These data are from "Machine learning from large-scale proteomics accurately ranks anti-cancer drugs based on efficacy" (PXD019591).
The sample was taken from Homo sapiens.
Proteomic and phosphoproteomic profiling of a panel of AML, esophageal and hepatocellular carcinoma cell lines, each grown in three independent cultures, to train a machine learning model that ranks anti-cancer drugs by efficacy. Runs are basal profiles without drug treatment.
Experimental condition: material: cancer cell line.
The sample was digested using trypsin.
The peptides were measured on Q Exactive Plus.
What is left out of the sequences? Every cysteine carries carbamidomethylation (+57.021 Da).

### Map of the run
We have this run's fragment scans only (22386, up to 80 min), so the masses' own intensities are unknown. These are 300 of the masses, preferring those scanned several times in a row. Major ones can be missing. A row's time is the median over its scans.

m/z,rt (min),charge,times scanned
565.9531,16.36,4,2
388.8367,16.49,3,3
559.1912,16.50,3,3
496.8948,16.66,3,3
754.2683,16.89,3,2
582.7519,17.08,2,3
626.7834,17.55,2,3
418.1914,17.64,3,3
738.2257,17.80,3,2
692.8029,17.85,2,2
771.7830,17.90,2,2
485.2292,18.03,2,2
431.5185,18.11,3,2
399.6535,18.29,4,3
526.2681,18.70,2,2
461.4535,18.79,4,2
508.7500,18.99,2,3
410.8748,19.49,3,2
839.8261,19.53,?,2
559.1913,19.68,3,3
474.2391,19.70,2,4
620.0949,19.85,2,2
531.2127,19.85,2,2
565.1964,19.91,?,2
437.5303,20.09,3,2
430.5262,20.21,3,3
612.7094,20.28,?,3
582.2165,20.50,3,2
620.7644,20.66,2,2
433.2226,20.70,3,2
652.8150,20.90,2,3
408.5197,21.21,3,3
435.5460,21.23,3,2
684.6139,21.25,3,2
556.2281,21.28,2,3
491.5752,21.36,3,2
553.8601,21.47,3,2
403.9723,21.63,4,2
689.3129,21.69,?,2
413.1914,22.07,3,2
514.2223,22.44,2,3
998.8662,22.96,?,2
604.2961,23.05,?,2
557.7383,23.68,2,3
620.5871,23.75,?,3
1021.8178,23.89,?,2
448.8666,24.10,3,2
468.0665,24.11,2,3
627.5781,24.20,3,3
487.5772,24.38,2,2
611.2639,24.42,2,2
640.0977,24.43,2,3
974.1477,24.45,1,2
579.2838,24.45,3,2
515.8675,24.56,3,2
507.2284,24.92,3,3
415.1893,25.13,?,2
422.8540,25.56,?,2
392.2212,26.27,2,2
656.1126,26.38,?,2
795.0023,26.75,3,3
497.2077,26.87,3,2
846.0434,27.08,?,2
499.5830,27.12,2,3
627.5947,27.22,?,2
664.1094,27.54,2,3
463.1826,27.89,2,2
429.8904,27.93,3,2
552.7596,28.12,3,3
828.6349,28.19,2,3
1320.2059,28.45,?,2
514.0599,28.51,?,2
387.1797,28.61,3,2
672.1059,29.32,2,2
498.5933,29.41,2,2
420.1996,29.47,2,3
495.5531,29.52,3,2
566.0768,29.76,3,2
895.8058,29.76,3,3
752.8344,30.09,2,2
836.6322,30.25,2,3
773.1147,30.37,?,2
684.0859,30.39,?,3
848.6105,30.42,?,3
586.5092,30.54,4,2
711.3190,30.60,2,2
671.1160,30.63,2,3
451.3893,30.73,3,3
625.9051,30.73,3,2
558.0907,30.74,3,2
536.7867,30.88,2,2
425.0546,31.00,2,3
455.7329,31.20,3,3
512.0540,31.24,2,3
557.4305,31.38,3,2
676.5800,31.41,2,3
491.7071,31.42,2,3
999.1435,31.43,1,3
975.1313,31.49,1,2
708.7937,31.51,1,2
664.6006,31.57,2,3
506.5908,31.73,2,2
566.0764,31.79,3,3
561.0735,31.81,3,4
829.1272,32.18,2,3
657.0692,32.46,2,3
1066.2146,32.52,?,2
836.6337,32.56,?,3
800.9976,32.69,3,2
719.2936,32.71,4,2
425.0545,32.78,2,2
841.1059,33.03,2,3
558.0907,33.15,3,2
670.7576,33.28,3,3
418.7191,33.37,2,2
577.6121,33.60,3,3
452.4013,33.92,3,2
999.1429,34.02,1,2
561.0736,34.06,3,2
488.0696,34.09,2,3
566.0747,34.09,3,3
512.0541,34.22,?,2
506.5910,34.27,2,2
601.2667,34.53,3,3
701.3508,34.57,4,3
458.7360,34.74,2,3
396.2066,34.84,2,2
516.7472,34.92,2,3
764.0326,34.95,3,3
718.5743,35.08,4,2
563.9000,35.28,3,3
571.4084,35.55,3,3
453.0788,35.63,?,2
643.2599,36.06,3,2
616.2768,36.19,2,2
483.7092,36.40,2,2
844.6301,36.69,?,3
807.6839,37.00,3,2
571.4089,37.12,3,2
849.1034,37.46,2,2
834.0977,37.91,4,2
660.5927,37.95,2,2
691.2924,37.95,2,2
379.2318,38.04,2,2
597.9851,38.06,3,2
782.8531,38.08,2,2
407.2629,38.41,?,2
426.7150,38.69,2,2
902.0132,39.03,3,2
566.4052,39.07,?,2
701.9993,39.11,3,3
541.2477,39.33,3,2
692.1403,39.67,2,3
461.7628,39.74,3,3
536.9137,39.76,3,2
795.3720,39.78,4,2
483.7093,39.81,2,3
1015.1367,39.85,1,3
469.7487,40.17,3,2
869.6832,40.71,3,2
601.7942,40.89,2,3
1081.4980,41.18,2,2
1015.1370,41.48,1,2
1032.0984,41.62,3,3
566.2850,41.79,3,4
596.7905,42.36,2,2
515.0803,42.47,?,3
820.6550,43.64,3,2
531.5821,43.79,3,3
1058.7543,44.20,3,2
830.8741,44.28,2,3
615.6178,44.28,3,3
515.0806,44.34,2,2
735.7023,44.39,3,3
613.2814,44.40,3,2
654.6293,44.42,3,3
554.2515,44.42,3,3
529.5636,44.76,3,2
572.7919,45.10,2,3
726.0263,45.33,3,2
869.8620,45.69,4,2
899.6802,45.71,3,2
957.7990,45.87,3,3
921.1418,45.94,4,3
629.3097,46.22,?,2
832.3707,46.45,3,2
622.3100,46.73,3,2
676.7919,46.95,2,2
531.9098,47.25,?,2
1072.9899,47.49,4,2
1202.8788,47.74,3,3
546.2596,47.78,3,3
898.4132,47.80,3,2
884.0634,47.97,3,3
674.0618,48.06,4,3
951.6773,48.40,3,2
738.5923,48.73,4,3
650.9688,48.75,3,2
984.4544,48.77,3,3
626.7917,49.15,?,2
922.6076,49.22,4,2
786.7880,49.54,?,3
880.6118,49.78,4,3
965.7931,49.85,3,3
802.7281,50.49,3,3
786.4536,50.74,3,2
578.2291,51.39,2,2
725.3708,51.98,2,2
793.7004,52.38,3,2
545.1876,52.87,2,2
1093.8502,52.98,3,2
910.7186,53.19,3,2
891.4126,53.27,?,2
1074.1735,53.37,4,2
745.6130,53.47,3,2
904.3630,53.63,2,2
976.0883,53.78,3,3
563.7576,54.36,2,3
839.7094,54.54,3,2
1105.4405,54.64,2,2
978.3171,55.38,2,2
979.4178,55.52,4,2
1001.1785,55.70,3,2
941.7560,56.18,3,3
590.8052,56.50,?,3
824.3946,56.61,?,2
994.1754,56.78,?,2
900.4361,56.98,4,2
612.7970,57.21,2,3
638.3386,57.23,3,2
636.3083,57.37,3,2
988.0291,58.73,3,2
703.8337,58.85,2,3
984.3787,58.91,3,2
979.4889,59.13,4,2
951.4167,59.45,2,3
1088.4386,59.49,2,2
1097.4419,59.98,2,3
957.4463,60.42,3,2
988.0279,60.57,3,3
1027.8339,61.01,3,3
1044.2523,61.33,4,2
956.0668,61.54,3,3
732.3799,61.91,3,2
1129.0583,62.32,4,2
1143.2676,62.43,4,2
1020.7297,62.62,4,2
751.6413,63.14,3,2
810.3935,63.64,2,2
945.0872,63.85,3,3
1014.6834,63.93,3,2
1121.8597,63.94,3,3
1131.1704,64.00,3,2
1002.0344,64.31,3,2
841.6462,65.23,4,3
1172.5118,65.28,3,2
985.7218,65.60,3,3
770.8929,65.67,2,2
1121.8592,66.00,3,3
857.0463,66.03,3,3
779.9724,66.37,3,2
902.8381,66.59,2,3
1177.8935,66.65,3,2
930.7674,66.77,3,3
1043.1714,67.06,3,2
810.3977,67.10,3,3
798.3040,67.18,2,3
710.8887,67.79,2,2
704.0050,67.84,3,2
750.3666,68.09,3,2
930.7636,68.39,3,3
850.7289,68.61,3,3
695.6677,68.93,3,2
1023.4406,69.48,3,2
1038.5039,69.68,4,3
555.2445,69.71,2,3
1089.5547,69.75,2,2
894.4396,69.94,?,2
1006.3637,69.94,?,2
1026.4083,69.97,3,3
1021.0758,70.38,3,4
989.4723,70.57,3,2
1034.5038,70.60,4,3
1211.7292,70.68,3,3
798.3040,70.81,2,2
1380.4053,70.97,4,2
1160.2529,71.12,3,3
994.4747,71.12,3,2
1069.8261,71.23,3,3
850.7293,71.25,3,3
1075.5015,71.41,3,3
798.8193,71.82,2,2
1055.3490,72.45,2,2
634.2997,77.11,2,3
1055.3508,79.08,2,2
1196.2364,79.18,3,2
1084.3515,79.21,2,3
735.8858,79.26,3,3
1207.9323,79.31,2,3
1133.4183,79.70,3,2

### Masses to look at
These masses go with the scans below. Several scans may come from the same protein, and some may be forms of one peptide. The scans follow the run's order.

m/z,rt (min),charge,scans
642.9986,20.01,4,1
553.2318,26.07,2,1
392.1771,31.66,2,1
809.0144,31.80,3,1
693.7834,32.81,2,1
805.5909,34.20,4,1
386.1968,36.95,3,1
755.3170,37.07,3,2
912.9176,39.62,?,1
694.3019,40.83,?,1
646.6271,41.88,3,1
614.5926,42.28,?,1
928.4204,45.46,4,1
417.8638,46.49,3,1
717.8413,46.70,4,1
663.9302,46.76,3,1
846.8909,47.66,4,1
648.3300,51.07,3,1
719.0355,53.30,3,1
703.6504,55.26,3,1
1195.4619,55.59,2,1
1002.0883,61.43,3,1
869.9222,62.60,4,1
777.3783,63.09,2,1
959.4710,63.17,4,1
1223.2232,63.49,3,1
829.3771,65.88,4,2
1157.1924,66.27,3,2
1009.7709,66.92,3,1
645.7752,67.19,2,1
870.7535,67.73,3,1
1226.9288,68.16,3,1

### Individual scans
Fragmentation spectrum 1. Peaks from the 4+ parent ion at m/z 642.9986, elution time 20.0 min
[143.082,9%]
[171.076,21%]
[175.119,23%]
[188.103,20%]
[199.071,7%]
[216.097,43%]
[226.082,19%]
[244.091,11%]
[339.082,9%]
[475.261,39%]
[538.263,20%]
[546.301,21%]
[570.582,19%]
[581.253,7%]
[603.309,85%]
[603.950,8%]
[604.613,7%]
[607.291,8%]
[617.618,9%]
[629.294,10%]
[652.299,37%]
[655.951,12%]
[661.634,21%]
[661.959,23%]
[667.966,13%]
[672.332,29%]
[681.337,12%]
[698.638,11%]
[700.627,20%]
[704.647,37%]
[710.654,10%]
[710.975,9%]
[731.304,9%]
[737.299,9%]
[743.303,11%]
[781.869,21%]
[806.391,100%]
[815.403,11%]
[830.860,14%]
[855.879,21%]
Leading candidate: NEEDEGHSNSS(ph)PRHS(ph)EAATAQR
Match confidence: probable
Alternatives: none close
Source protein: Heterogeneous nuclear ribonucleoprotein D0 (HNRNPD, Q14103)
Matched peaks: 603.31 y11-H3PO4²⁺ | 216.10 a2 | 475.26 y4 | 652.30 y11²⁺ | 175.12 y1 | 546.30 y5 | 226.08 b2-H2O | 830.86 y15-H3PO4²⁺ | 244.09 b2 | 815.40 y8-H3PO4

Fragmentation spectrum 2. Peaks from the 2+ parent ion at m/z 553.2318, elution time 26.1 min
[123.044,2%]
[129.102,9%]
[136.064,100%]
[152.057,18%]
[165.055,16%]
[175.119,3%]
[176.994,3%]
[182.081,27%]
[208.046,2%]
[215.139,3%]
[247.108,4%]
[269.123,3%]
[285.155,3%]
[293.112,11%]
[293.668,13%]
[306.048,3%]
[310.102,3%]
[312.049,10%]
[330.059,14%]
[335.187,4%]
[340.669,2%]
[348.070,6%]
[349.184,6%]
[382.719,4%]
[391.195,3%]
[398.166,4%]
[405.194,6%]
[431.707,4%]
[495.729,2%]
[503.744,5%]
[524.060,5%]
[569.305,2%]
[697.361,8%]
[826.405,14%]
Leading candidate: no confident match

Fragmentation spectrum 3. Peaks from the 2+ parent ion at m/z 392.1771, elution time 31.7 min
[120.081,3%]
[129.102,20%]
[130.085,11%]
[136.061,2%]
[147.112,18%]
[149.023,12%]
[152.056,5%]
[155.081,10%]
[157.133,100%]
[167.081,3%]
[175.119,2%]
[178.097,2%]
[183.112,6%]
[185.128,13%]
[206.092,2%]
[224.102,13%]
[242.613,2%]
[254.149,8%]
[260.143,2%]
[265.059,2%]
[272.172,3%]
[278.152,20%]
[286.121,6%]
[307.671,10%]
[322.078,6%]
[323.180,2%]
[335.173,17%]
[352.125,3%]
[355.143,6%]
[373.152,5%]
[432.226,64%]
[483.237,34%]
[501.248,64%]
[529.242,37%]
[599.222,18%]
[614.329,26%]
Leading candidate: AIS(ph)PGMK
Match confidence: confident
Alternatives: none close
Source protein: MAP kinase-activated protein kinase 3 (MAPKAPK3, Q16644) (or a close relative)
Matched peaks: 157.13 a2 | 501.25 y5-H3PO4 | 432.23 y4 | 614.33 y6-H3PO4 | 129.10 y1-H2O | 278.15 y2 | 599.22 y5 | 147.11 y1 | 335.17 y3 | 185.13 b2 | 130.09 y1-NH3 | 155.08 internal PG | 307.67 y6-H3PO4²⁺ | 254.15 b3-H3PO4 | 322.08 internal S(ph)PG | 286.12 internal PGM | 352.13 b3 | 260.14 y2-H2O | 265.06 internal S(ph)P

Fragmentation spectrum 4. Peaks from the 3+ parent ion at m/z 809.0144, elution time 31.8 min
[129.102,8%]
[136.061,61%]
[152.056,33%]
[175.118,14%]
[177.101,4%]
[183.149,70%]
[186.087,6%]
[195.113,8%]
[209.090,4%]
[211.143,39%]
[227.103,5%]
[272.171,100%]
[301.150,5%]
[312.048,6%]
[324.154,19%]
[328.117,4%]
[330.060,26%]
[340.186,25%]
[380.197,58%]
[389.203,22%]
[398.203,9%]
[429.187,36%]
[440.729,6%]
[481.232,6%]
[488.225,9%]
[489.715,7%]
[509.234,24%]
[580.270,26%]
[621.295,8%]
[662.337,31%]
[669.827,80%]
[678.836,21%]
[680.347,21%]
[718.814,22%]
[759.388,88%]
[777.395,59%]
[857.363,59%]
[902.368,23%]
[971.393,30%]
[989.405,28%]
Leading candidate: PLEGSSSEDSPPEGQAPPSHS(ph)PR
Match confidence: likely
Alternatives: PLEGSSSEDSPPEGQAPPS(ph)HSPR [unlikely]
Too few site-determining ions to place the modification firmly.
Source protein: General transcription factor 3C polypeptide 1 (GTF3C1, Q12789)
Matched peaks (best match): 272.17 y2 | 759.39 y7-H3PO4 | 669.83 y13-H3PO4²⁺ | 183.15 a2 | 857.36 y7 | 380.20 y7-H3PO4²⁺ | 211.14 b2 | 429.19 y7²⁺ | 662.34 y6-H3PO4 | 971.39 y18²⁺ | 989.41 b10 | 580.27 internal PPEGQA | 340.19 b3 | 509.23 internal PPEGQ | 902.37 b9 | 718.81 y13²⁺ | 324.15 internal PPE | 175.12 y1 | 195.11 internal PP | 621.30 y12-H3PO4²⁺ | 186.09 internal GQ | 227.10 internal PE | 209.09 internal PE-H2O

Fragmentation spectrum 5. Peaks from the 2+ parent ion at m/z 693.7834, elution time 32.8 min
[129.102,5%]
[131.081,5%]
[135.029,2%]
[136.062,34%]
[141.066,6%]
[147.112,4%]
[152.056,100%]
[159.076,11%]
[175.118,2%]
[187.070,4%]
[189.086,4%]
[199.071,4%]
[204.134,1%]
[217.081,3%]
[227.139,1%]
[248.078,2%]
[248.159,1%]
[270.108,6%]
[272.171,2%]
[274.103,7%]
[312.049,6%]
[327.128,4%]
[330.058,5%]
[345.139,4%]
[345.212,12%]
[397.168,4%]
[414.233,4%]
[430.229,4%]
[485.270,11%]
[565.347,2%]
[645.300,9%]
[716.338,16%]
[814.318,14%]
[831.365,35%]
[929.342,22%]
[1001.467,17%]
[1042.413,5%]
Leading candidate: ASEGLDACAS(ph)PTK
Match confidence: confident
Alternatives: none close
Source protein: Zinc finger protein 516 (ZNF516, Q92618)
Matched peaks: 831.37 y8-H3PO4 | 929.34 y8 | 1001.47 y10-H3PO4 | 716.34 y7-H3PO4 | 814.32 y7 | 345.21 y3 | 159.08 b2 | 485.27 y5-H3PO4 | 645.30 y6-H3PO4 | 274.10 internal SEG | 270.11 b3-H2O | 141.07 b2-H2O | 129.10 y1-H2O | 131.08 a2 | 414.23 y4-H3PO4 | 327.13 b4-H2O | 147.11 y1 | 199.07 internal SE-H2O | 187.07 internal EG | 345.14 b4 | 189.09 internal SE-CO | 217.08 internal SE | 248.16 y2

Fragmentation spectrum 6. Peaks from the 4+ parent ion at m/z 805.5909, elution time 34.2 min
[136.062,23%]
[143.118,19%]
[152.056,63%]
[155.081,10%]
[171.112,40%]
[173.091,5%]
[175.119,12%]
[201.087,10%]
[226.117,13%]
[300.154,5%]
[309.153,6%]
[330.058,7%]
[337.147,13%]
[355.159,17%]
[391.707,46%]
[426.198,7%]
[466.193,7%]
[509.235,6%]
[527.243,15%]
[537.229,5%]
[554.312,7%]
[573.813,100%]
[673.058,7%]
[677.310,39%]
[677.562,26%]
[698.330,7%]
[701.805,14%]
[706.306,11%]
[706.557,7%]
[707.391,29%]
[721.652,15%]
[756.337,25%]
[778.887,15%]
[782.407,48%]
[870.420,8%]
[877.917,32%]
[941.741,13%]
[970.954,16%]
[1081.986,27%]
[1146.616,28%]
Leading candidate: VAEPGAEATS(ph)STGEES(ph)GSEHPPAVPMHNKR
Match confidence: unlikely
Alternatives: VAEPGAEATSS(ph)TGEES(ph)GSEHPPAVPMHNKR [unlikely]; VAEPGAEAT(ph)SSTGEES(ph)GSEHPPAVPMHNKR [unlikely]; VAEPGAEATSST(ph)GEES(ph)GSEHPPAVPMHNKR [unlikely]
Too few site-determining ions to place the modification firmly.
Source protein: Ribosomal RNA processing protein 1 homolog B (RRP1B, Q14684)
Matched peaks (best match): 573.81 y10²⁺ | 782.41 y6 | 391.71 y6²⁺ | 171.11 b2 | 877.92 y16-H3PO4²⁺ | 1146.62 y10 | 143.12 a2 | 355.16 internal AEPG | 970.95 y18-H3PO4²⁺ | 527.24 internal PGAEAT | 778.89 y14²⁺ | 226.12 internal PGA | 175.12 y1 | 201.09 internal AE | 155.08 internal PG | 426.20 internal PGAEA | 554.31 y4 | 300.15 b3 | 173.09 internal AT

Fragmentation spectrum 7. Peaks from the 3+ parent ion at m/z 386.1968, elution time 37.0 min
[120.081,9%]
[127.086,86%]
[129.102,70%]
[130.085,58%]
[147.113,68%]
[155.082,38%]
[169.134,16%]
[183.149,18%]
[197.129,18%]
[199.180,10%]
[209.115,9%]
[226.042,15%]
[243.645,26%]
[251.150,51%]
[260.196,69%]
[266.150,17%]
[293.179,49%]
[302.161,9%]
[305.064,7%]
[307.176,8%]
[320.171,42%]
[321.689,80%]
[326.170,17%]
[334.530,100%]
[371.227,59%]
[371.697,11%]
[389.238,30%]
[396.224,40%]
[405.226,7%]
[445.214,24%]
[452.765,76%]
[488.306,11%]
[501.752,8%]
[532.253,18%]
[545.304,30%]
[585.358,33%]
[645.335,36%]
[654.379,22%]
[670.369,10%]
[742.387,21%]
Leading candidate: GPIHS(ph)PVELK
Match confidence: confident
Alternatives: none close
Source protein: Nuclear factor interleukin-3-regulated protein (NFIL3, Q16649)
Matched peaks: 127.09 a2 | 452.77 y8-H3PO4²⁺ | 129.10 y1-H2O | 260.20 y2 | 147.11 y1 | 371.23 y3-H2O | 130.09 y1-NH3 | 251.15 internal IH | 293.18 y5²⁺ | 396.22 y7-H3PO4²⁺ | 155.08 b2 | 585.36 y5 | 389.24 y3 | 445.21 y7²⁺ | 654.38 y6-H3PO4 | 197.13 internal PV | 326.17 internal PVE | 169.13 internal PV-CO | 488.31 y4 | 670.37 b7-H3PO4 | 501.75 y8²⁺ | 305.06 internal HS(ph) | 405.23 b4

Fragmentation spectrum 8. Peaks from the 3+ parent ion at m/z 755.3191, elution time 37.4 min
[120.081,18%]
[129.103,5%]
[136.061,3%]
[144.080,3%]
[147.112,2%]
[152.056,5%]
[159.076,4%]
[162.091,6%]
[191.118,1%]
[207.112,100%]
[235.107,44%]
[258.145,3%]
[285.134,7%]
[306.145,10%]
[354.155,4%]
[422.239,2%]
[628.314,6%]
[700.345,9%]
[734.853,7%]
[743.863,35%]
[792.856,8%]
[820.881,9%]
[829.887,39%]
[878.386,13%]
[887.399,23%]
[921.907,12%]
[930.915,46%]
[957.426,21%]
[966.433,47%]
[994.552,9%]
Leading candidate: not identified

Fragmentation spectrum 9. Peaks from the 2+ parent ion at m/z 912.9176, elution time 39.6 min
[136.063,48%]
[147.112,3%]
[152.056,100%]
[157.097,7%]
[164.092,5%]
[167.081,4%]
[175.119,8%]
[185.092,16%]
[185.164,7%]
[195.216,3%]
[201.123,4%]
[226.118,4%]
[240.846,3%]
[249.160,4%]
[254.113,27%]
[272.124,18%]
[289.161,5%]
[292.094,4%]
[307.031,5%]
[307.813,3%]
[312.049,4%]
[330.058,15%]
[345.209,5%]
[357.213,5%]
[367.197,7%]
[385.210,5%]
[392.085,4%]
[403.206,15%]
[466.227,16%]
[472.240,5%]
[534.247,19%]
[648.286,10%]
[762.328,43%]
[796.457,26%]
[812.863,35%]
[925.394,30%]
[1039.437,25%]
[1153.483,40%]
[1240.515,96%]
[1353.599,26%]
Leading candidate: ISPSSLSNNYNNMNNR
Match confidence: confident
Alternatives: none close
Source protein: Ubiquitin carboxyl-terminal hydrolase 15 (USP15, Q9Y4E8)
Matched peaks: 1240.52 y10 | 762.33 y6 | 1153.48 y9 | 812.86 y14²⁺ | 925.39 y7 | 254.11 internal SPS-H2O | 1353.60 y11 | 1039.44 y8 | 534.25 y4 | 272.12 internal SPS | 185.09 internal SP | 403.21 y3 | 648.29 y5 | 175.12 y1 | 157.10 internal SP-CO | 367.20 b4-H2O | 289.16 y2 | 385.21 b4 | 357.21 a4 | 472.24 b5 | 201.12 b2 | 167.08 internal SP-H2O

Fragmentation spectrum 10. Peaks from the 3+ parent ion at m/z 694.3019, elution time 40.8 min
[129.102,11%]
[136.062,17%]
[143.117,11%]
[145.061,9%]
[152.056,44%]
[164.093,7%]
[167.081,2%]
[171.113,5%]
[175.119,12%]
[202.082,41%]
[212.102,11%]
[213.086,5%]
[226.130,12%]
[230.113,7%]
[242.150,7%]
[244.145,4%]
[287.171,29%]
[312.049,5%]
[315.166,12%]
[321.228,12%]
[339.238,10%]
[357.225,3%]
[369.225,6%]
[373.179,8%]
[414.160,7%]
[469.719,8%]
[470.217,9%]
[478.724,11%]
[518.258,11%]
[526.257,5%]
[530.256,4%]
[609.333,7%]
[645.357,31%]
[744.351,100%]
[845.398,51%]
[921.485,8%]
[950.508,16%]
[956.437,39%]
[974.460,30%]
Leading candidate: GSSNIAS(ph)S(ph)YLLQQLM(ox)HR
Match confidence: unlikely
Alternatives: GSSNIAS(ph)SY(ph)LLQQLM(ox)HR [unlikely]; GSSNIASS(ph)Y(ph)LLQQLM(ox)HR [unlikely]; GSS(ph)NIAS(ph)SYLLQQLM(ox)HR [unlikely]
Too few site-determining ions to place the modification firmly.
Source protein: Leucine-rich repeat and guanylate kinase domain-containing protein (LRGUK, Q96M69), if the peptide is right
Matched peaks (best match): 175.12 y1 | 145.06 b2 | 230.11 y3²⁺ | 530.26 b6

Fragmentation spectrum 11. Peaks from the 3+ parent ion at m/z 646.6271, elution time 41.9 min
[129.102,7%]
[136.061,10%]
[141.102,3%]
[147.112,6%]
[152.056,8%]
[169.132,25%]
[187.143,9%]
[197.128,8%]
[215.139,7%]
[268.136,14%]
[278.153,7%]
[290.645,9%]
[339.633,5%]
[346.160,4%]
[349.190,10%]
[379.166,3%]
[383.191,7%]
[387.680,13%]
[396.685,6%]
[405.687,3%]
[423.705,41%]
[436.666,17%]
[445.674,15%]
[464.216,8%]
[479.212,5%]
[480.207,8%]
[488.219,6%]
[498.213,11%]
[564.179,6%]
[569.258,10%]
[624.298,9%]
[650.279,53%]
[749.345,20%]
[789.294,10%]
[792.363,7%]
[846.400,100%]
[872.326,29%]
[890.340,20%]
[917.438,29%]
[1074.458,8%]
Leading candidate: EERS(ph)PQTLAPVGEDAMK
Match confidence: confident
Alternatives: none close
Source protein: Symplekin (SYMPK, Q92797)
Matched peaks: 846.40 y8 | 650.28 y6 | 423.71 y8²⁺ | 917.44 y9 | 169.13 internal PV-CO | 749.35 y7 | 890.34 b7-H2O | 445.67 b7-H2O²⁺ | 789.29 b6-H2O | 569.26 internal PVGEDA | 349.19 y3 | 187.14 internal TL-CO | 464.22 y4 | 197.13 internal PV | 1074.46 b9-H2O | 129.10 y1-H2O | 215.14 internal TL | 278.15 y2 | 383.19 internal PVGE | 564.18 b4-H2O | 147.11 y1 | 405.69 b7-H3PO4²⁺

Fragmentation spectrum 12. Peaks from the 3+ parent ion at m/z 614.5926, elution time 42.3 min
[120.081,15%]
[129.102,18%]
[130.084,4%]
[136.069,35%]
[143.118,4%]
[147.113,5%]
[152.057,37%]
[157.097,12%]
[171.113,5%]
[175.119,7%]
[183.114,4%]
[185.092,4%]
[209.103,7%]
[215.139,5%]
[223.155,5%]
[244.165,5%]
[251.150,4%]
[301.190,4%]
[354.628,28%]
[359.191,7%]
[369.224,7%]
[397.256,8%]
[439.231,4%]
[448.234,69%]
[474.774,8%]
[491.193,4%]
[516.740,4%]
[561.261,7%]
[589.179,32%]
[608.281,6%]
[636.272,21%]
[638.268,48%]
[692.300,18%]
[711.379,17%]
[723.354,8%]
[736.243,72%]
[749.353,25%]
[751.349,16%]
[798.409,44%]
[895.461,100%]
Leading candidate: HAS(ph)SGS(ph)FLPSANEHLK
Match confidence: possible
Alternatives: HASS(ph)GS(ph)FLPSANEHLK [unlikely]; HAS(ph)S(ph)GSFLPSANEHLK [unlikely]
Too few site-determining ions to place the modification firmly.
Source protein: Glutaredoxin-3 (GLRX3, O76003)
Matched peaks (best match): 895.46 y8 | 736.24 b7-H3PO4 | 448.23 y8²⁺ | 798.41 y7 | 589.18 b6-H3PO4 | 636.27 internal PSANEH | 129.10 y1-H2O | 711.38 y6 | 120.08 immonium F | 157.10 internal PS-CO | 397.26 y3 | 209.10 b2 | 223.16 internal HL-CO | 147.11 y1 | 185.09 internal PS | 251.15 internal HL | 439.23 y8-H2O²⁺ | 130.08 y1-NH3

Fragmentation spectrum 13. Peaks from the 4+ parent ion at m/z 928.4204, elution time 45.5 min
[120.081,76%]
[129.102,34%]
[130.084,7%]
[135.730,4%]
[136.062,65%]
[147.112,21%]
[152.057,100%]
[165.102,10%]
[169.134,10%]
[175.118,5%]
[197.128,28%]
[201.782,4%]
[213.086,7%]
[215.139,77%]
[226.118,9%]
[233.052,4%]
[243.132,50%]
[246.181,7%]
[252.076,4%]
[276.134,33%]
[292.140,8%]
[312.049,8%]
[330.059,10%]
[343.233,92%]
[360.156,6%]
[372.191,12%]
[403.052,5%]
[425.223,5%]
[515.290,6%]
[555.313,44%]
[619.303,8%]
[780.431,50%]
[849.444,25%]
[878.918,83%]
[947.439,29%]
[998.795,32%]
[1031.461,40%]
Leading candidate: ELFQTPGHTEESMTDDKITEVSCKS(ph)PQPDPVK
Match confidence: likely
Alternatives: none close
Source protein: Proliferation marker protein Ki-67 (MKI67, P46013), if the peptide is right
Matched peaks: 343.23 y3 | 215.14 a2 | 120.08 immonium F | 243.13 b2 | 780.43 y7 | 555.31 y5 | 1031.46 y27³⁺ | 129.10 y1-H2O | 276.13 internal FQ | 947.44 y8 | 197.13 internal PV | 849.44 y8-H3PO4 | 147.11 y1 | 372.19 b3-H2O | 169.13 internal PV-CO | 226.12 internal PQ | 292.14 internal PGH | 619.30 b5 | 246.18 y2 | 130.08 y1-NH3 | 213.09 internal PD | 425.22 y8-H3PO4²⁺

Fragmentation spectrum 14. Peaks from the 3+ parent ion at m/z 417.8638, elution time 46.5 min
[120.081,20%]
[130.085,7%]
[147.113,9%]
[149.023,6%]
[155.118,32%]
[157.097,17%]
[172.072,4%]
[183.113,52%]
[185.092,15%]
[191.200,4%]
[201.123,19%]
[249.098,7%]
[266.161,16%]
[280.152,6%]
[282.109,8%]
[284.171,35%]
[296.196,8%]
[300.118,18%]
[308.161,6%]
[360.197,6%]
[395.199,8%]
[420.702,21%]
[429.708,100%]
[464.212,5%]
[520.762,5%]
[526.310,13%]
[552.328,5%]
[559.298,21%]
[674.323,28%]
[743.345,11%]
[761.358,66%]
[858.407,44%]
Leading candidate: IS(ph)LPSDFQHK
Match confidence: confident
Alternatives: none close
Source protein: Mitogen-activated protein kinase kinase kinase 21 (MAP3K21, Q5TCX8) (or a close relative)
Matched peaks: 429.71 y7²⁺ | 761.36 y6 | 183.11 b2-H3PO4 | 858.41 y7 | 284.17 y2 | 674.32 y5 | 559.30 y4 | 420.70 y7-H2O²⁺ | 120.08 immonium F | 300.12 internal PSD | 157.10 internal PS-CO | 266.16 y2-H2O | 185.09 internal PS | 743.35 y6-H2O | 147.11 y1 | 296.20 b3-H3PO4 | 395.20 y3-NH3 | 282.11 internal PSD-H2O | 130.09 y1-NH3 | 280.15 y4²⁺ | 520.76 y9-H3PO4²⁺

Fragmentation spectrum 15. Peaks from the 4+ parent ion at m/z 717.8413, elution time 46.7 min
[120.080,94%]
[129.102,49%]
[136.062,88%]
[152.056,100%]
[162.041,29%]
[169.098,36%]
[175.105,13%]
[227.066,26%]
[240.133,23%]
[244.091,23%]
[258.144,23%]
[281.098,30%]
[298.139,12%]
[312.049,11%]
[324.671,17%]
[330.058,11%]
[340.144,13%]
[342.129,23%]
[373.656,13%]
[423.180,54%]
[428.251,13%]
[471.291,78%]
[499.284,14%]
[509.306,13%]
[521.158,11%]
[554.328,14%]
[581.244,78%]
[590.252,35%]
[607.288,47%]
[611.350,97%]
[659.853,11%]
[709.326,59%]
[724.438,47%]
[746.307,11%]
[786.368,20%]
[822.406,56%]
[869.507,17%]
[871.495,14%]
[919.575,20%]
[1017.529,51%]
Leading candidate: AMHT(ph)PKPAVGEEKDINTFLGT(ph)PVQK
Match confidence: probable
Alternatives: none close
Source protein: Proliferation marker protein Ki-67 (MKI67, P46013)
Matched peaks: 611.35 y6-H3PO4 | 120.08 immonium F | 471.29 y4 | 709.33 y6 | 822.41 y7 | 423.18 b4-H3PO4 | 129.10 y1-H2O | 724.44 y7-H3PO4 | 169.10 internal PA | 258.14 y2-NH3 | 324.67 b6-H3PO4²⁺ | 554.33 y5-H3PO4 | 871.50 y8-H3PO4 | 373.66 b6²⁺ | 340.14 b3 | 746.31 b6 | 521.16 b4

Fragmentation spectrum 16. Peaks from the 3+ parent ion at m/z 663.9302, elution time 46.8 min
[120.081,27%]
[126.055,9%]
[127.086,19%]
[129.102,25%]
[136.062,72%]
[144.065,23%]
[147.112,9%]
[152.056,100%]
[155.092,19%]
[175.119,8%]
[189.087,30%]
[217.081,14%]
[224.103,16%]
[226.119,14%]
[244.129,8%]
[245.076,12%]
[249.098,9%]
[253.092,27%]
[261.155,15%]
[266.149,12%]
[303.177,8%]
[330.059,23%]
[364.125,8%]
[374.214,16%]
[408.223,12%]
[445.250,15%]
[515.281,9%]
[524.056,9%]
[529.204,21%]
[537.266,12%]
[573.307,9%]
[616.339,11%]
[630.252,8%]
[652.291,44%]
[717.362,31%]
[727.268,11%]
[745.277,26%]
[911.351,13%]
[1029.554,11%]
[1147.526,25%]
Leading candidate: DTFEHDPSES(ph)IDEFNK
Match confidence: possible
Alternatives: DTFEHDPS(ph)ESIDEFNK [possible]
Too few site-determining ions to place the modification firmly.
Source protein: Bcl-2-associated transcription factor 1 (BCLAF1, Q9NYF8)
Matched peaks (best match): 652.29 y5 | 189.09 a2 | 120.08 immonium F | 745.28 b6 | 129.10 y1-H2O | 1147.53 y10-H3PO4 | 529.20 internal FEHD | 261.16 y2 | 217.08 b2 | 911.35 b8-H2O | 408.22 y3 | 537.27 y4 | 147.11 y1 | 244.13 y2-NH3 | 630.25 b5

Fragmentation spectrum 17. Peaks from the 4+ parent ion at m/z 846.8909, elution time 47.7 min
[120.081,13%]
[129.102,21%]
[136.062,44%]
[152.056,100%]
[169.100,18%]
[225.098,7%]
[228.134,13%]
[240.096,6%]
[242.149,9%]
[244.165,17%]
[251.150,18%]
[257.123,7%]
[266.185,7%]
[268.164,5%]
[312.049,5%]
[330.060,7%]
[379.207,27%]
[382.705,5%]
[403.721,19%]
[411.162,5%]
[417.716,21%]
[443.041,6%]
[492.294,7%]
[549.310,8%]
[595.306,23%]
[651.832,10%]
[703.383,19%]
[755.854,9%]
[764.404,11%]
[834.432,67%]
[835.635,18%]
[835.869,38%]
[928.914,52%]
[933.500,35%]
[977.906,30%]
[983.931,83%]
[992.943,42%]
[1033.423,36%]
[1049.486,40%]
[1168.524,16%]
Leading candidate: IHQIGPGMVQQIQSVCMECQGHGERIS(ph)PK
Match confidence: confident
Alternatives: none close
Source protein: DnaJ homolog subfamily A member 1 (DNAJA1, P31689)
Matched peaks: 834.43 b8 | 928.91 y16-H3PO4²⁺ | 992.94 y17-H3PO4²⁺ | 1049.49 y18-H3PO4²⁺ | 835.87 y14-H3PO4²⁺ | 1033.42 y17-NH3²⁺ | 933.50 b9 | 977.91 y16²⁺ | 379.21 b3 | 595.31 b11²⁺ | 417.72 b8²⁺ | 129.10 y1-H2O | 703.38 b7 | 251.15 b2 | 244.17 y2 | 228.13 internal VQ | 755.85 y13-H3PO4²⁺ | 242.15 internal QI | 549.31 b5 | 492.29 b4 | 257.12 internal QQ | 411.16 y3 | 268.16 internal IGP

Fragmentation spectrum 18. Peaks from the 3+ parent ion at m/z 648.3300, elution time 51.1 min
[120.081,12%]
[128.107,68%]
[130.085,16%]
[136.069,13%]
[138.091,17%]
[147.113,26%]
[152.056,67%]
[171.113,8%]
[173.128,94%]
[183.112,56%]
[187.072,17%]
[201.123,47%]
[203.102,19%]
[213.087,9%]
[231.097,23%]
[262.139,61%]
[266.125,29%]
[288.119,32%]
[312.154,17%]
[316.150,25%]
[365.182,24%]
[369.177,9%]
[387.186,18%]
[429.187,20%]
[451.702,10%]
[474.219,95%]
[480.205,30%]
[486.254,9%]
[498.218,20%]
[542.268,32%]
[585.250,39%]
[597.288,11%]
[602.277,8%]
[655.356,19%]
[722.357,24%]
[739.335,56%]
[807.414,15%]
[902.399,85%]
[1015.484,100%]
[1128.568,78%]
Leading candidate: VTEGLTDVILYHQPDDK
Match confidence: confident
Alternatives: none close
Source protein: Heterogeneous nuclear ribonucleoprotein Q (SYNCRIP, O60506)
Matched peaks: 1015.48 y8 | 474.22 y4 | 173.13 a2 | 902.40 y7 | 1128.57 y9 | 262.14 y2 | 739.34 y6 | 183.11 b2-H2O | 201.12 b2 | 585.25 y5-NH3 | 288.12 internal TEG | 542.27 internal LYHQ | 266.13 internal HQ | 147.11 y1 | 316.15 internal TDV | 722.36 y12²⁺ | 231.10 internal TE | 429.19 internal YHQ | 203.10 internal TE-CO | 387.19 b4 | 312.15 b3-H2O | 187.07 internal EG | 130.09 y1-NH3 | 807.41 y14²⁺ | 451.70 y7²⁺ | 213.09 internal PD | 369.18 b4-H2O | 602.28 y5 | 171.11 internal GL

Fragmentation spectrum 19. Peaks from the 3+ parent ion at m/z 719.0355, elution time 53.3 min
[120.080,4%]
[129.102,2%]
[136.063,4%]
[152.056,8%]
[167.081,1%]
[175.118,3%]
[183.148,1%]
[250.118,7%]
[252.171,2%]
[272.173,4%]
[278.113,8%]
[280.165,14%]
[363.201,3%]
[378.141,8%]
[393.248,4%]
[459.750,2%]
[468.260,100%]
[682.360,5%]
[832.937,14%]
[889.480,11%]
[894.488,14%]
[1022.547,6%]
Leading candidate: S(ph)PLLVTVVESDPRPQGQPR
Match confidence: probable
Alternatives: none close
Source protein: Protein TASOR 2 (TASOR2, Q5VWN6)
Matched peaks: 468.26 y8²⁺ | 280.17 b3-H3PO4 | 832.94 y15²⁺ | 889.48 b8 | 378.14 b3 | 682.36 y6 | 272.17 y2 | 393.25 b4-H3PO4 | 175.12 y1 | 459.75 y8-NH3²⁺ | 167.08 b2-H3PO4

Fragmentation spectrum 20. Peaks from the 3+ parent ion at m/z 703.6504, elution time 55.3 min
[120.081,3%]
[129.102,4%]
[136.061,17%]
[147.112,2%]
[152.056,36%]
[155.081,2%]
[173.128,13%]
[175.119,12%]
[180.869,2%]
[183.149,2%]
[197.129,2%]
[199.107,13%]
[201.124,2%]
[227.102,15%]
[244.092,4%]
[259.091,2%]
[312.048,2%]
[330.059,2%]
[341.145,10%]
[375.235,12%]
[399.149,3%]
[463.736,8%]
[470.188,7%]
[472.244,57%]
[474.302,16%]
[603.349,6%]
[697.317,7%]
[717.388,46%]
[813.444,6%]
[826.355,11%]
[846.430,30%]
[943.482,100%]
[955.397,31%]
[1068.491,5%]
Leading candidate: VGDGDLS(ph)AEEIPENEVSLR
Match confidence: confident
Alternatives: none close
Source protein: Ribosomal RNA processing protein 1 homolog B (RRP1B, Q14684)
Matched peaks: 943.48 y8 | 472.24 y8²⁺ | 717.39 y6 | 955.40 b10-H3PO4 | 846.43 y7 | 474.30 y4 | 227.10 internal PE | 173.13 internal SL-CO | 199.11 internal PE-CO | 375.24 y3 | 175.12 y1 | 826.36 b9-H3PO4 | 341.15 internal PEN | 463.74 y8-NH3²⁺ | 470.19 internal PENE | 697.32 b8-H3PO4 | 603.35 y5 | 1068.49 b11-H3PO4 | 244.09 internal EN | 129.10 a2 | 201.12 internal SL | 259.09 internal EE

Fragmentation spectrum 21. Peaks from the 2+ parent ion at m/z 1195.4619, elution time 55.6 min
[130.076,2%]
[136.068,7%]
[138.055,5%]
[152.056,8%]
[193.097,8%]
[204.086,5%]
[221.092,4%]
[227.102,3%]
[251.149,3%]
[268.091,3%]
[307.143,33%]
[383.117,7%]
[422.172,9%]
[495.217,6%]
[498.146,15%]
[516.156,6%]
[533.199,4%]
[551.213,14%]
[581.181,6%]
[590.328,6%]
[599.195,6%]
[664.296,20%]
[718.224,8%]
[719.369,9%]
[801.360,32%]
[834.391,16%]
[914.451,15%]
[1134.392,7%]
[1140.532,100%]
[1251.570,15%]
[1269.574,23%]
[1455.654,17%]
Leading candidate: GYTS(ph)DDDTWEPEIHLEDCK
Match confidence: possible
Alternatives: GYT(ph)SDDDTWEPEIHLEDCK [unlikely]; GYTSDDDT(ph)WEPEIHLEDCK [unlikely]
Too few site-determining ions to place the modification firmly.
Source protein: M-phase phosphoprotein 8 (MPHOSPH8, Q99549)
Matched peaks (best match): 1140.53 y9 | 307.14 y2 | 801.36 y6 | 1269.57 y10 | 664.30 y5 | 1455.65 y11 | 1251.57 y10-H2O | 551.21 y4 | 719.37 internal PEIHLE | 422.17 y3 | 193.10 a2 | 590.33 internal PEIHL | 495.22 internal HLED | 533.20 y4-H2O | 221.09 b2 | 251.15 internal IH | 227.10 internal EP

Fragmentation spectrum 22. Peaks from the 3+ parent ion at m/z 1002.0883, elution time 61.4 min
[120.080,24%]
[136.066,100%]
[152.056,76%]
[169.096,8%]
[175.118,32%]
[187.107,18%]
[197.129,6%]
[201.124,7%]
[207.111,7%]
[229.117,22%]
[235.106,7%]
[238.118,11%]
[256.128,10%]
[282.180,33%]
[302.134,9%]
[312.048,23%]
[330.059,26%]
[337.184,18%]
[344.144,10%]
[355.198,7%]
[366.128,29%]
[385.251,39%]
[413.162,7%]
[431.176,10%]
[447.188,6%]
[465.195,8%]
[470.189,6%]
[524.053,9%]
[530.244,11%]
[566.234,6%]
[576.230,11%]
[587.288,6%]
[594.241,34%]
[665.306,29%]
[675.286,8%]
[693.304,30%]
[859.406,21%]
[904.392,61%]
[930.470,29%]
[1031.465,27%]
Leading candidate: YSDVEVPASVTGYSFASDGDSGTCS(ph)PLR
Match confidence: likely
Alternatives: YSDVEVPASVTGYSFASDGDSGT(ph)CSPLR [unlikely]; YSDVEVPASVTGYSFASDGDS(ph)GTCSPLR [unlikely]
Too few site-determining ions to place the modification firmly.
Source protein: Alpha-adducin (ADD1, P35611)
Matched peaks (best match): 385.25 y3 | 594.24 b5 | 175.12 y1 | 693.30 b6 | 665.31 a6 | 366.13 b3 | 120.08 immonium F | 859.41 y8-H3PO4 | 576.23 b5-H2O | 238.12 internal PAS-H2O | 431.18 internal SDVE | 256.13 internal PAS | 344.14 internal DVE | 302.13 internal SDV | 465.20 b4 | 355.20 internal VPAS | 447.19 b4-H2O | 470.19 y8-H2O²⁺

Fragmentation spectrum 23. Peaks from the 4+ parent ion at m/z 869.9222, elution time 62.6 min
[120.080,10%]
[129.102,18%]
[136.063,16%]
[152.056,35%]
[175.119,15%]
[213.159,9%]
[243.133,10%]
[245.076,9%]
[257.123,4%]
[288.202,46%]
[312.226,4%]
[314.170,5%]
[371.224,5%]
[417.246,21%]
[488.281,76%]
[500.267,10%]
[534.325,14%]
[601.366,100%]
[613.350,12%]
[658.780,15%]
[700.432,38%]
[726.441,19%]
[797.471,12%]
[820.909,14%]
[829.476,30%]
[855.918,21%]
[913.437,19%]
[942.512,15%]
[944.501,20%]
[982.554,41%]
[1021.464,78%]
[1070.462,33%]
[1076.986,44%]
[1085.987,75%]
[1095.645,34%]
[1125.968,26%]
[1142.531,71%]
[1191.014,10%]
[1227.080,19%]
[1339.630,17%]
Leading candidate: IKEELIAQGLLESEDRPAEDS(ph)EDEVLAELR
Match confidence: confident
Alternatives: none close
Source protein: Transcriptional adapter 3 (TADA3, O75528)
Matched peaks: 601.37 y5 | 1021.46 y18-H3PO4²⁺ | 488.28 y4 | 1085.99 y19-H3PO4²⁺ | 1142.53 y20-H3PO4²⁺ | 288.20 y2 | 982.55 b9 | 700.43 y6 | 1095.65 b10 | 1070.46 y18²⁺ | 829.48 y7 | 1125.97 y19-H2O²⁺ | 855.92 y15-H3PO4²⁺ | 417.25 y3 | 944.50 y8 | 913.44 y16-H3PO4²⁺ | 726.44 b6 | 175.12 y1 | 613.35 b5 | 797.47 b7 | 500.27 b4 | 243.13 internal EL | 213.16 internal VL | 245.08 internal ED | 314.17 internal LAE | 371.22 b3 | 257.12 internal AQG

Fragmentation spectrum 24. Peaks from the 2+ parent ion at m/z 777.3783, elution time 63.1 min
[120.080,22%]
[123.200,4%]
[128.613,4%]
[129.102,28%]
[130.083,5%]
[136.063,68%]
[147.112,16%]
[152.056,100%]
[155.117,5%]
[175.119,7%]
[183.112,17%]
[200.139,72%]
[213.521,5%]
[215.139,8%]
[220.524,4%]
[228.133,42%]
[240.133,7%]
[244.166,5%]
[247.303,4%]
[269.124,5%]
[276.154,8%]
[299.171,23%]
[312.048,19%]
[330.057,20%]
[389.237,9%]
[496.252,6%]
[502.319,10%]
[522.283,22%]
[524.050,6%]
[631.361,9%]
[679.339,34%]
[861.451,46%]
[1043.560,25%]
Leading candidate: NLANT(ph)VTEEILEK
Match confidence: confident
Alternatives: none close
Source protein: Heterogeneous nuclear ribonucleoprotein Q (SYNCRIP, O60506)
Matched peaks: 200.14 a2 | 861.45 y7 | 228.13 b2 | 129.10 y1-H2O | 1043.56 y9-H3PO4 | 299.17 b3 | 522.28 y9-H3PO4²⁺ | 147.11 y1 | 502.32 y4 | 631.36 y5 | 389.24 y3 | 276.15 y2 | 496.25 b5-H3PO4

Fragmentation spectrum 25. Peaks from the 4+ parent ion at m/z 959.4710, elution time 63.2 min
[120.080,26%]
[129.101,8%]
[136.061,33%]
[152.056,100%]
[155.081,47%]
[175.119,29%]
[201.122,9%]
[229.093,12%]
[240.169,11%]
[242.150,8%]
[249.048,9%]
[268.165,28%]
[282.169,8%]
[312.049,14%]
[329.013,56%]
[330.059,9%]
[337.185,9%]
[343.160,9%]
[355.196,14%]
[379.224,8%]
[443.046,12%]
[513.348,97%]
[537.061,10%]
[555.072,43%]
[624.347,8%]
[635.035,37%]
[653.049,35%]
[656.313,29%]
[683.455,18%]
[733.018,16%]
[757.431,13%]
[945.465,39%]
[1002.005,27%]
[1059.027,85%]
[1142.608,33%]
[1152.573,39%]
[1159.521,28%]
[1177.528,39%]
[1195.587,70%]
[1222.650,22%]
Leading candidate: LGTTAGQMCSGLPGLSSVDINNFGDSINESEGIPLKR
Match confidence: possible
Alternatives: none close
Source protein: Proliferation marker protein Ki-67 (MKI67, P46013), if the peptide is right
Matched peaks: 513.35 y4 | 945.47 y17²⁺ | 1152.57 y21²⁺ | 1177.53 b12 | 1142.61 y10 | 175.12 y1 | 1159.52 b12-H2O | 268.17 internal GLP | 1002.01 y18²⁺ | 120.08 immonium F | 683.46 y6 | 355.20 b4-H2O | 343.16 internal DIN

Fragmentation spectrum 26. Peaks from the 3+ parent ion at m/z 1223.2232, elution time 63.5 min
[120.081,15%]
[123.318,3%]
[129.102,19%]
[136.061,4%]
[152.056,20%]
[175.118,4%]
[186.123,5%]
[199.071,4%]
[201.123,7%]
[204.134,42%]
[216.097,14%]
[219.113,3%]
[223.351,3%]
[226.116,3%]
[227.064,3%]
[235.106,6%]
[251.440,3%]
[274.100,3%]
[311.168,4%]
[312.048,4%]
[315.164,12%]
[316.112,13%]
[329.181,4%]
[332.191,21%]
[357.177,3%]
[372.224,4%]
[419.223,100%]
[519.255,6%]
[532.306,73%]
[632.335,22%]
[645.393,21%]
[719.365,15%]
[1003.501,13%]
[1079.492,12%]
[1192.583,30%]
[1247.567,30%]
Leading candidate: KFQDLSEGSSISQLS(ph)FAEDISADEDDQILSQGK
Match confidence: unlikely
Alternatives: KFQDLSEGSSISQLSFAEDIS(ph)ADEDDQILSQGK [unlikely]; KFQDLSEGSSIS(ph)QLSFAEDISADEDDQILSQGK [unlikely]
Too few site-determining ions to place the modification firmly.
Source protein: Ribosomal RNA processing protein 1 homolog B (RRP1B, Q14684)
Matched peaks (best match): 419.22 y4 | 532.31 y5 | 204.13 y2 | 1192.58 b11 | 1247.57 y11 | 632.34 b5 | 645.39 y6 | 332.19 y3 | 129.10 y1-H2O | 120.08 immonium F | 719.37 b6 | 216.10 internal SQ | 1003.50 y9 | 316.11 internal AED | 1079.49 b10 | 315.16 y3-NH3 | 201.12 internal LS | 519.26 b4 | 186.12 y2-H2O | 329.18 internal ISQ | 311.17 internal ISQ-H2O | 274.10 internal SEG | 357.18 internal QDL | 219.11 internal FA

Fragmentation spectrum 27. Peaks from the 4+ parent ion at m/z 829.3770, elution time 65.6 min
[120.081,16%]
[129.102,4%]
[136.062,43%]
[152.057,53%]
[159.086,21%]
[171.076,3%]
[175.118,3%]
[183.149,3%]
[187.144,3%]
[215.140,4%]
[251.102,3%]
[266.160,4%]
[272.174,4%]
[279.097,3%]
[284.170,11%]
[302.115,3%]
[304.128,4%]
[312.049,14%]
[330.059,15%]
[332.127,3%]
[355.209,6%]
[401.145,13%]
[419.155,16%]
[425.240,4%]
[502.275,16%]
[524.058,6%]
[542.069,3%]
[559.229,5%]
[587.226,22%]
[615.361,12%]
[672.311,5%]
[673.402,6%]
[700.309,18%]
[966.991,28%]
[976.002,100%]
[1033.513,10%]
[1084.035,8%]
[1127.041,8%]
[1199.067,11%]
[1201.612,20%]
Leading candidate: SS(ph)FDWLTGSSTDPLVDHTSPSSDSLLFAHK
Match confidence: possible
Alternatives: S(ph)SFDWLTGSSTDPLVDHTSPSSDSLLFAHK [unlikely]; SSFDWLT(ph)GSSTDPLVDHTSPSSDSLLFAHK [unlikely]; SSFDWLTGS(ph)STDPLVDHTSPSSDSLLFAHK [unlikely]
Too few site-determining ions to place the modification firmly.
Source protein: DNA-dependent protein kinase catalytic subunit (PRKDC, P78527)
Matched peaks (best match): 976.00 y18²⁺ | 966.99 y18-H2O²⁺ | 1201.61 y11 | 502.28 y4 | 419.16 b4-H3PO4 | 120.08 immonium F | 615.36 y5 | 284.17 y2 | 1033.51 y19²⁺ | 1084.04 y20²⁺ | 355.21 y3 | 266.16 y2-H2O | 129.10 y1-H2O | 425.24 internal DPLV | 215.14 internal LT | 304.13 b3-H3PO4 | 302.12 internal DW | 187.14 internal LT-CO

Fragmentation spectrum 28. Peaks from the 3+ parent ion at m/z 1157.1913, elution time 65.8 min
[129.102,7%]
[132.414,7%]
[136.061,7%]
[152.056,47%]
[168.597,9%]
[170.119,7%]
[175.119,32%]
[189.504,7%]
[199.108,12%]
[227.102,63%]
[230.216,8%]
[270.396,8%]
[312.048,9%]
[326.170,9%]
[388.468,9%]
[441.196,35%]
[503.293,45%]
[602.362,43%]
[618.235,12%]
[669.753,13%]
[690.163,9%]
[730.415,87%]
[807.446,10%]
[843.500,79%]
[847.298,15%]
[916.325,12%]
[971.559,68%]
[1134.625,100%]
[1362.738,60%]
Leading candidate: KGSDDDGGDS(ph)PVQDIDTPEVDLYQLQVNTLR
Match confidence: likely
Alternatives: KGSDDDGGDSPVQDIDT(ph)PEVDLYQLQVNTLR [unlikely]
Too few site-determining ions to place the modification firmly.
Source protein: Histone deacetylase complex subunit SAP30 (SAP30, O75446)
Matched peaks (best match): 1134.63 y9 | 730.42 y6 | 843.50 y7 | 971.56 y8 | 227.10 internal PE | 1362.74 y11 | 503.29 y4 | 602.36 y5 | 441.20 internal PEVD | 175.12 y1 | 847.30 b9 | 199.11 internal TP | 618.24 b6 | 916.33 b10-H3PO4 | 326.17 internal PEV

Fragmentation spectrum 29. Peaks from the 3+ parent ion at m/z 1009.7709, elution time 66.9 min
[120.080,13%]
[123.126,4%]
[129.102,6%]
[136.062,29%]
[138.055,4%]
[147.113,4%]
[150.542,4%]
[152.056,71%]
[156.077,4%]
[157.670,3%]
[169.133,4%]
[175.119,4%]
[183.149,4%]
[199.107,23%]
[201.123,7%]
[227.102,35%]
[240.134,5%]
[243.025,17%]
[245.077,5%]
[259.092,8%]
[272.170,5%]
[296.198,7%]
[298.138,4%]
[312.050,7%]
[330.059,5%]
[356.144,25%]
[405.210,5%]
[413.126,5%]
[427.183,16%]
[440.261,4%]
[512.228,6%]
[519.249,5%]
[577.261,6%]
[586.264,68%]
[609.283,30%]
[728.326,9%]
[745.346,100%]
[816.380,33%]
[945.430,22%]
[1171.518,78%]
Leading candidate: ISIFDNLDVVS(ph)EDEEAPEEAPENGSNK
Match confidence: likely
Alternatives: IS(ph)IFDNLDVVSEDEEAPEEAPENGSNK [unlikely]
Too few site-determining ions to place the modification firmly.
Source protein: Peregrin (BRPF1, P55201)
Matched peaks (best match): 745.35 y7 | 1171.52 y11 | 586.26 y11²⁺ | 227.10 internal PE | 816.38 y8 | 356.14 internal PEE | 199.11 internal PE-CO | 945.43 y9 | 427.18 internal EEAP | 120.08 immonium F | 728.33 y7-NH3 | 259.09 internal EE | 201.12 b2 | 296.20 b3-H2O | 577.26 y11-H2O²⁺ | 129.10 y1-H2O | 519.25 y5 | 405.21 y4 | 245.08 internal ED | 298.14 internal EAP | 147.11 y1

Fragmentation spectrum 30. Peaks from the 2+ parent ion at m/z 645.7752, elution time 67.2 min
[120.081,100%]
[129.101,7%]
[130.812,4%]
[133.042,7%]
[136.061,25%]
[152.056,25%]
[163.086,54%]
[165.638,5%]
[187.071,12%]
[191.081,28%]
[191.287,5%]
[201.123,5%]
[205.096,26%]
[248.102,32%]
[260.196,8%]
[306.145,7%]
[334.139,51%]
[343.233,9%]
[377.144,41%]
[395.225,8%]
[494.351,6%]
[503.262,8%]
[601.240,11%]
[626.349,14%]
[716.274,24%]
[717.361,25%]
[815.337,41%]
Leading candidate: not identified

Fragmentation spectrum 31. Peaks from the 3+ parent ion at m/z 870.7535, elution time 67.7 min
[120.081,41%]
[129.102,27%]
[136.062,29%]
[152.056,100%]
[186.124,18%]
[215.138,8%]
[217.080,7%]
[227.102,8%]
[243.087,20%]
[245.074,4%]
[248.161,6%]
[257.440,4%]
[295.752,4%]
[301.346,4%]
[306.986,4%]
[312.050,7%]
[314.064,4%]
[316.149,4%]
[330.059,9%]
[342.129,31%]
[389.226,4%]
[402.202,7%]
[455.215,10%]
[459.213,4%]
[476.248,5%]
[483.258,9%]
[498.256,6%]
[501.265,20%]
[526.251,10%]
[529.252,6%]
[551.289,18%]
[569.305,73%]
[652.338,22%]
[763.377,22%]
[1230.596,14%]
Leading candidate: GKSEVPEDLAGFIELFQT(ph)PSHTK
Match confidence: probable
Alternatives: GKSEVPEDLAGFIELFQTPS(ph)HTK [unlikely]
Too few site-determining ions to place the modification firmly.
Source protein: Proliferation marker protein Ki-67 (MKI67, P46013)
Matched peaks (best match): 569.31 y5 | 120.08 immonium F | 342.13 internal PED | 129.10 y1-H2O | 652.34 y6-H3PO4 | 501.27 b5 | 551.29 y5-H2O | 186.12 b2 | 1230.60 b12 | 455.22 internal EVPE | 526.25 internal PEDLA | 483.26 b5-H2O | 227.10 internal PE | 402.20 b4 | 217.08 internal SE | 248.16 y2 | 316.15 internal SEV

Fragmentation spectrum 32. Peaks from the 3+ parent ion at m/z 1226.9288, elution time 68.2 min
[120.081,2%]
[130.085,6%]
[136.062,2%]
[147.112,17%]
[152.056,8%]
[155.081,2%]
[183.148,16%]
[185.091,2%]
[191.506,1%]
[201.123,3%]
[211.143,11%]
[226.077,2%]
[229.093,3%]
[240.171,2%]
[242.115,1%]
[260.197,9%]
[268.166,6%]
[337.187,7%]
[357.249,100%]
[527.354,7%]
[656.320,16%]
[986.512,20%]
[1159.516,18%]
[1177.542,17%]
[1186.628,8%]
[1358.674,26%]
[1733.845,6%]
Leading candidate: LGTTAGQMCSGLPGLSSVDINNFGDSINESEGIPLK
Match confidence: probable
Alternatives: none close
Source protein: Proliferation marker protein Ki-67 (MKI67, P46013)
Matched peaks: 357.25 y3 | 1358.67 y13 | 986.51 y9 | 1159.52 b12-H2O | 147.11 y1 | 183.15 internal LP-CO | 211.14 internal LP | 260.20 y2 | 1186.63 y11 | 527.35 y5 | 130.09 y1-NH3 | 268.17 internal GLP | 201.12 internal LS | 229.09 internal NN | 155.08 internal PG | 120.08 immonium F

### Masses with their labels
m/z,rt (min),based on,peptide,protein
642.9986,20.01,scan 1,NEEDEGHSNSS(ph)PRHS(ph)EAATAQR,HNRNPD
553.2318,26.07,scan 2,unlabelled,-
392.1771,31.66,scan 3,AIS(ph)PGMK,MAPKAPK3 (or a close relative)
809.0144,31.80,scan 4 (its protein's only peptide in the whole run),PLEGSSSEDSPPEGQAPPSHS(ph)PR (site uncertain),GTF3C1 (rests on one peptide)
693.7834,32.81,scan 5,ASEGLDACAS(ph)PTK,ZNF516
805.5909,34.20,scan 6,VAEPGAEATS(ph)STGEES(ph)GSEHPPAVPMHNKR (site uncertain),RRP1B
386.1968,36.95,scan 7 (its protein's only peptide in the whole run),GPIHS(ph)PVELK,NFIL3 (rests on one peptide)
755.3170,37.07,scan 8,unlabelled,-
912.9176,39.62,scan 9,ISPSSLSNNYNNMNNR,USP15
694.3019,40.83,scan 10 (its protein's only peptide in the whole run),GSSNIAS(ph)S(ph)YLLQQLM(ox)HR (only a guess),"LRGUK, if the peptide is right (rests on one peptide)"
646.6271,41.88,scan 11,EERS(ph)PQTLAPVGEDAMK,SYMPK
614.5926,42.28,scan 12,HAS(ph)SGS(ph)FLPSANEHLK (site uncertain),GLRX3
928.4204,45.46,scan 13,ELFQTPGHTEESMTDDKITEVSCKS(ph)PQPDPVK (uncertain),"MKI67, if the peptide is right"
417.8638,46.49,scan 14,IS(ph)LPSDFQHK,MAP3K21 (or a close relative)
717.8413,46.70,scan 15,AMHT(ph)PKPAVGEEKDINTFLGT(ph)PVQK,MKI67
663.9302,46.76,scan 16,DTFEHDPSES(ph)IDEFNK (site uncertain),BCLAF1
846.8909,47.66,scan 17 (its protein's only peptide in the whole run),IHQIGPGMVQQIQSVCMECQGHGERIS(ph)PK,DNAJA1 (rests on one peptide)
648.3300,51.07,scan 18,VTEGLTDVILYHQPDDK,SYNCRIP
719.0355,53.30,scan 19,S(ph)PLLVTVVESDPRPQGQPR,TASOR2
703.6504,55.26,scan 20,VGDGDLS(ph)AEEIPENEVSLR,RRP1B
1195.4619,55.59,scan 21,GYTS(ph)DDDTWEPEIHLEDCK (site uncertain),MPHOSPH8
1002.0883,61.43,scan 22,YSDVEVPASVTGYSFASDGDSGTCS(ph)PLR (site uncertain),ADD1
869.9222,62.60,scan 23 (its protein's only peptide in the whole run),IKEELIAQGLLESEDRPAEDS(ph)EDEVLAELR,TADA3 (rests on one peptide)
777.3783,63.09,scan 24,NLANT(ph)VTEEILEK,SYNCRIP
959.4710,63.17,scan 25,LGTTAGQMCSGLPGLSSVDINNFGDSINESEGIPLKR (uncertain),"MKI67, if the peptide is right"
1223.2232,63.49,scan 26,KFQDLSEGSSISQLS(ph)FAEDISADEDDQILSQGK (site uncertain),RRP1B
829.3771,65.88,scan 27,SS(ph)FDWLTGSSTDPLVDHTSPSSDSLLFAHK (site uncertain),PRKDC
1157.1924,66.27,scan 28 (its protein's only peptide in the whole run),KGSDDDGGDS(ph)PVQDIDTPEVDLYQLQVNTLR (site uncertain),SAP30 (rests on one peptide)
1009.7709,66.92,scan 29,ISIFDNLDVVS(ph)EDEEAPEEAPENGSNK (site uncertain),BRPF1
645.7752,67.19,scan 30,unlabelled,-
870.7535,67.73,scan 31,GKSEVPEDLAGFIELFQT(ph)PSHTK (site uncertain),MKI67
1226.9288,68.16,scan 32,LGTTAGQMCSGLPGLSSVDINNFGDSINESEGIPLK,MKI67

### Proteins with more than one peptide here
- Scans 6, 20 and 26: 3 peptides of Ribosomal RNA processing protein 1 homolog B (RRP1B, Q14684). These scans cover residues 239-257, 330-362 and 443-472 of its 758 residues.
- Scans 15, 31 and 32: 3 peptides of Proliferation marker protein Ki-67 (MKI67, P46013). These scans cover residues 467-502, 1702-1724 and 1781-1805 of its 3256 residues. Scans 13 and 25 may belong here too.
- Scans 18 and 24: 2 peptides of Heterogeneous nuclear ribonucleoprotein Q (SYNCRIP, O60506). These scans cover residues 266-282 and 344-356 of its 623 residues.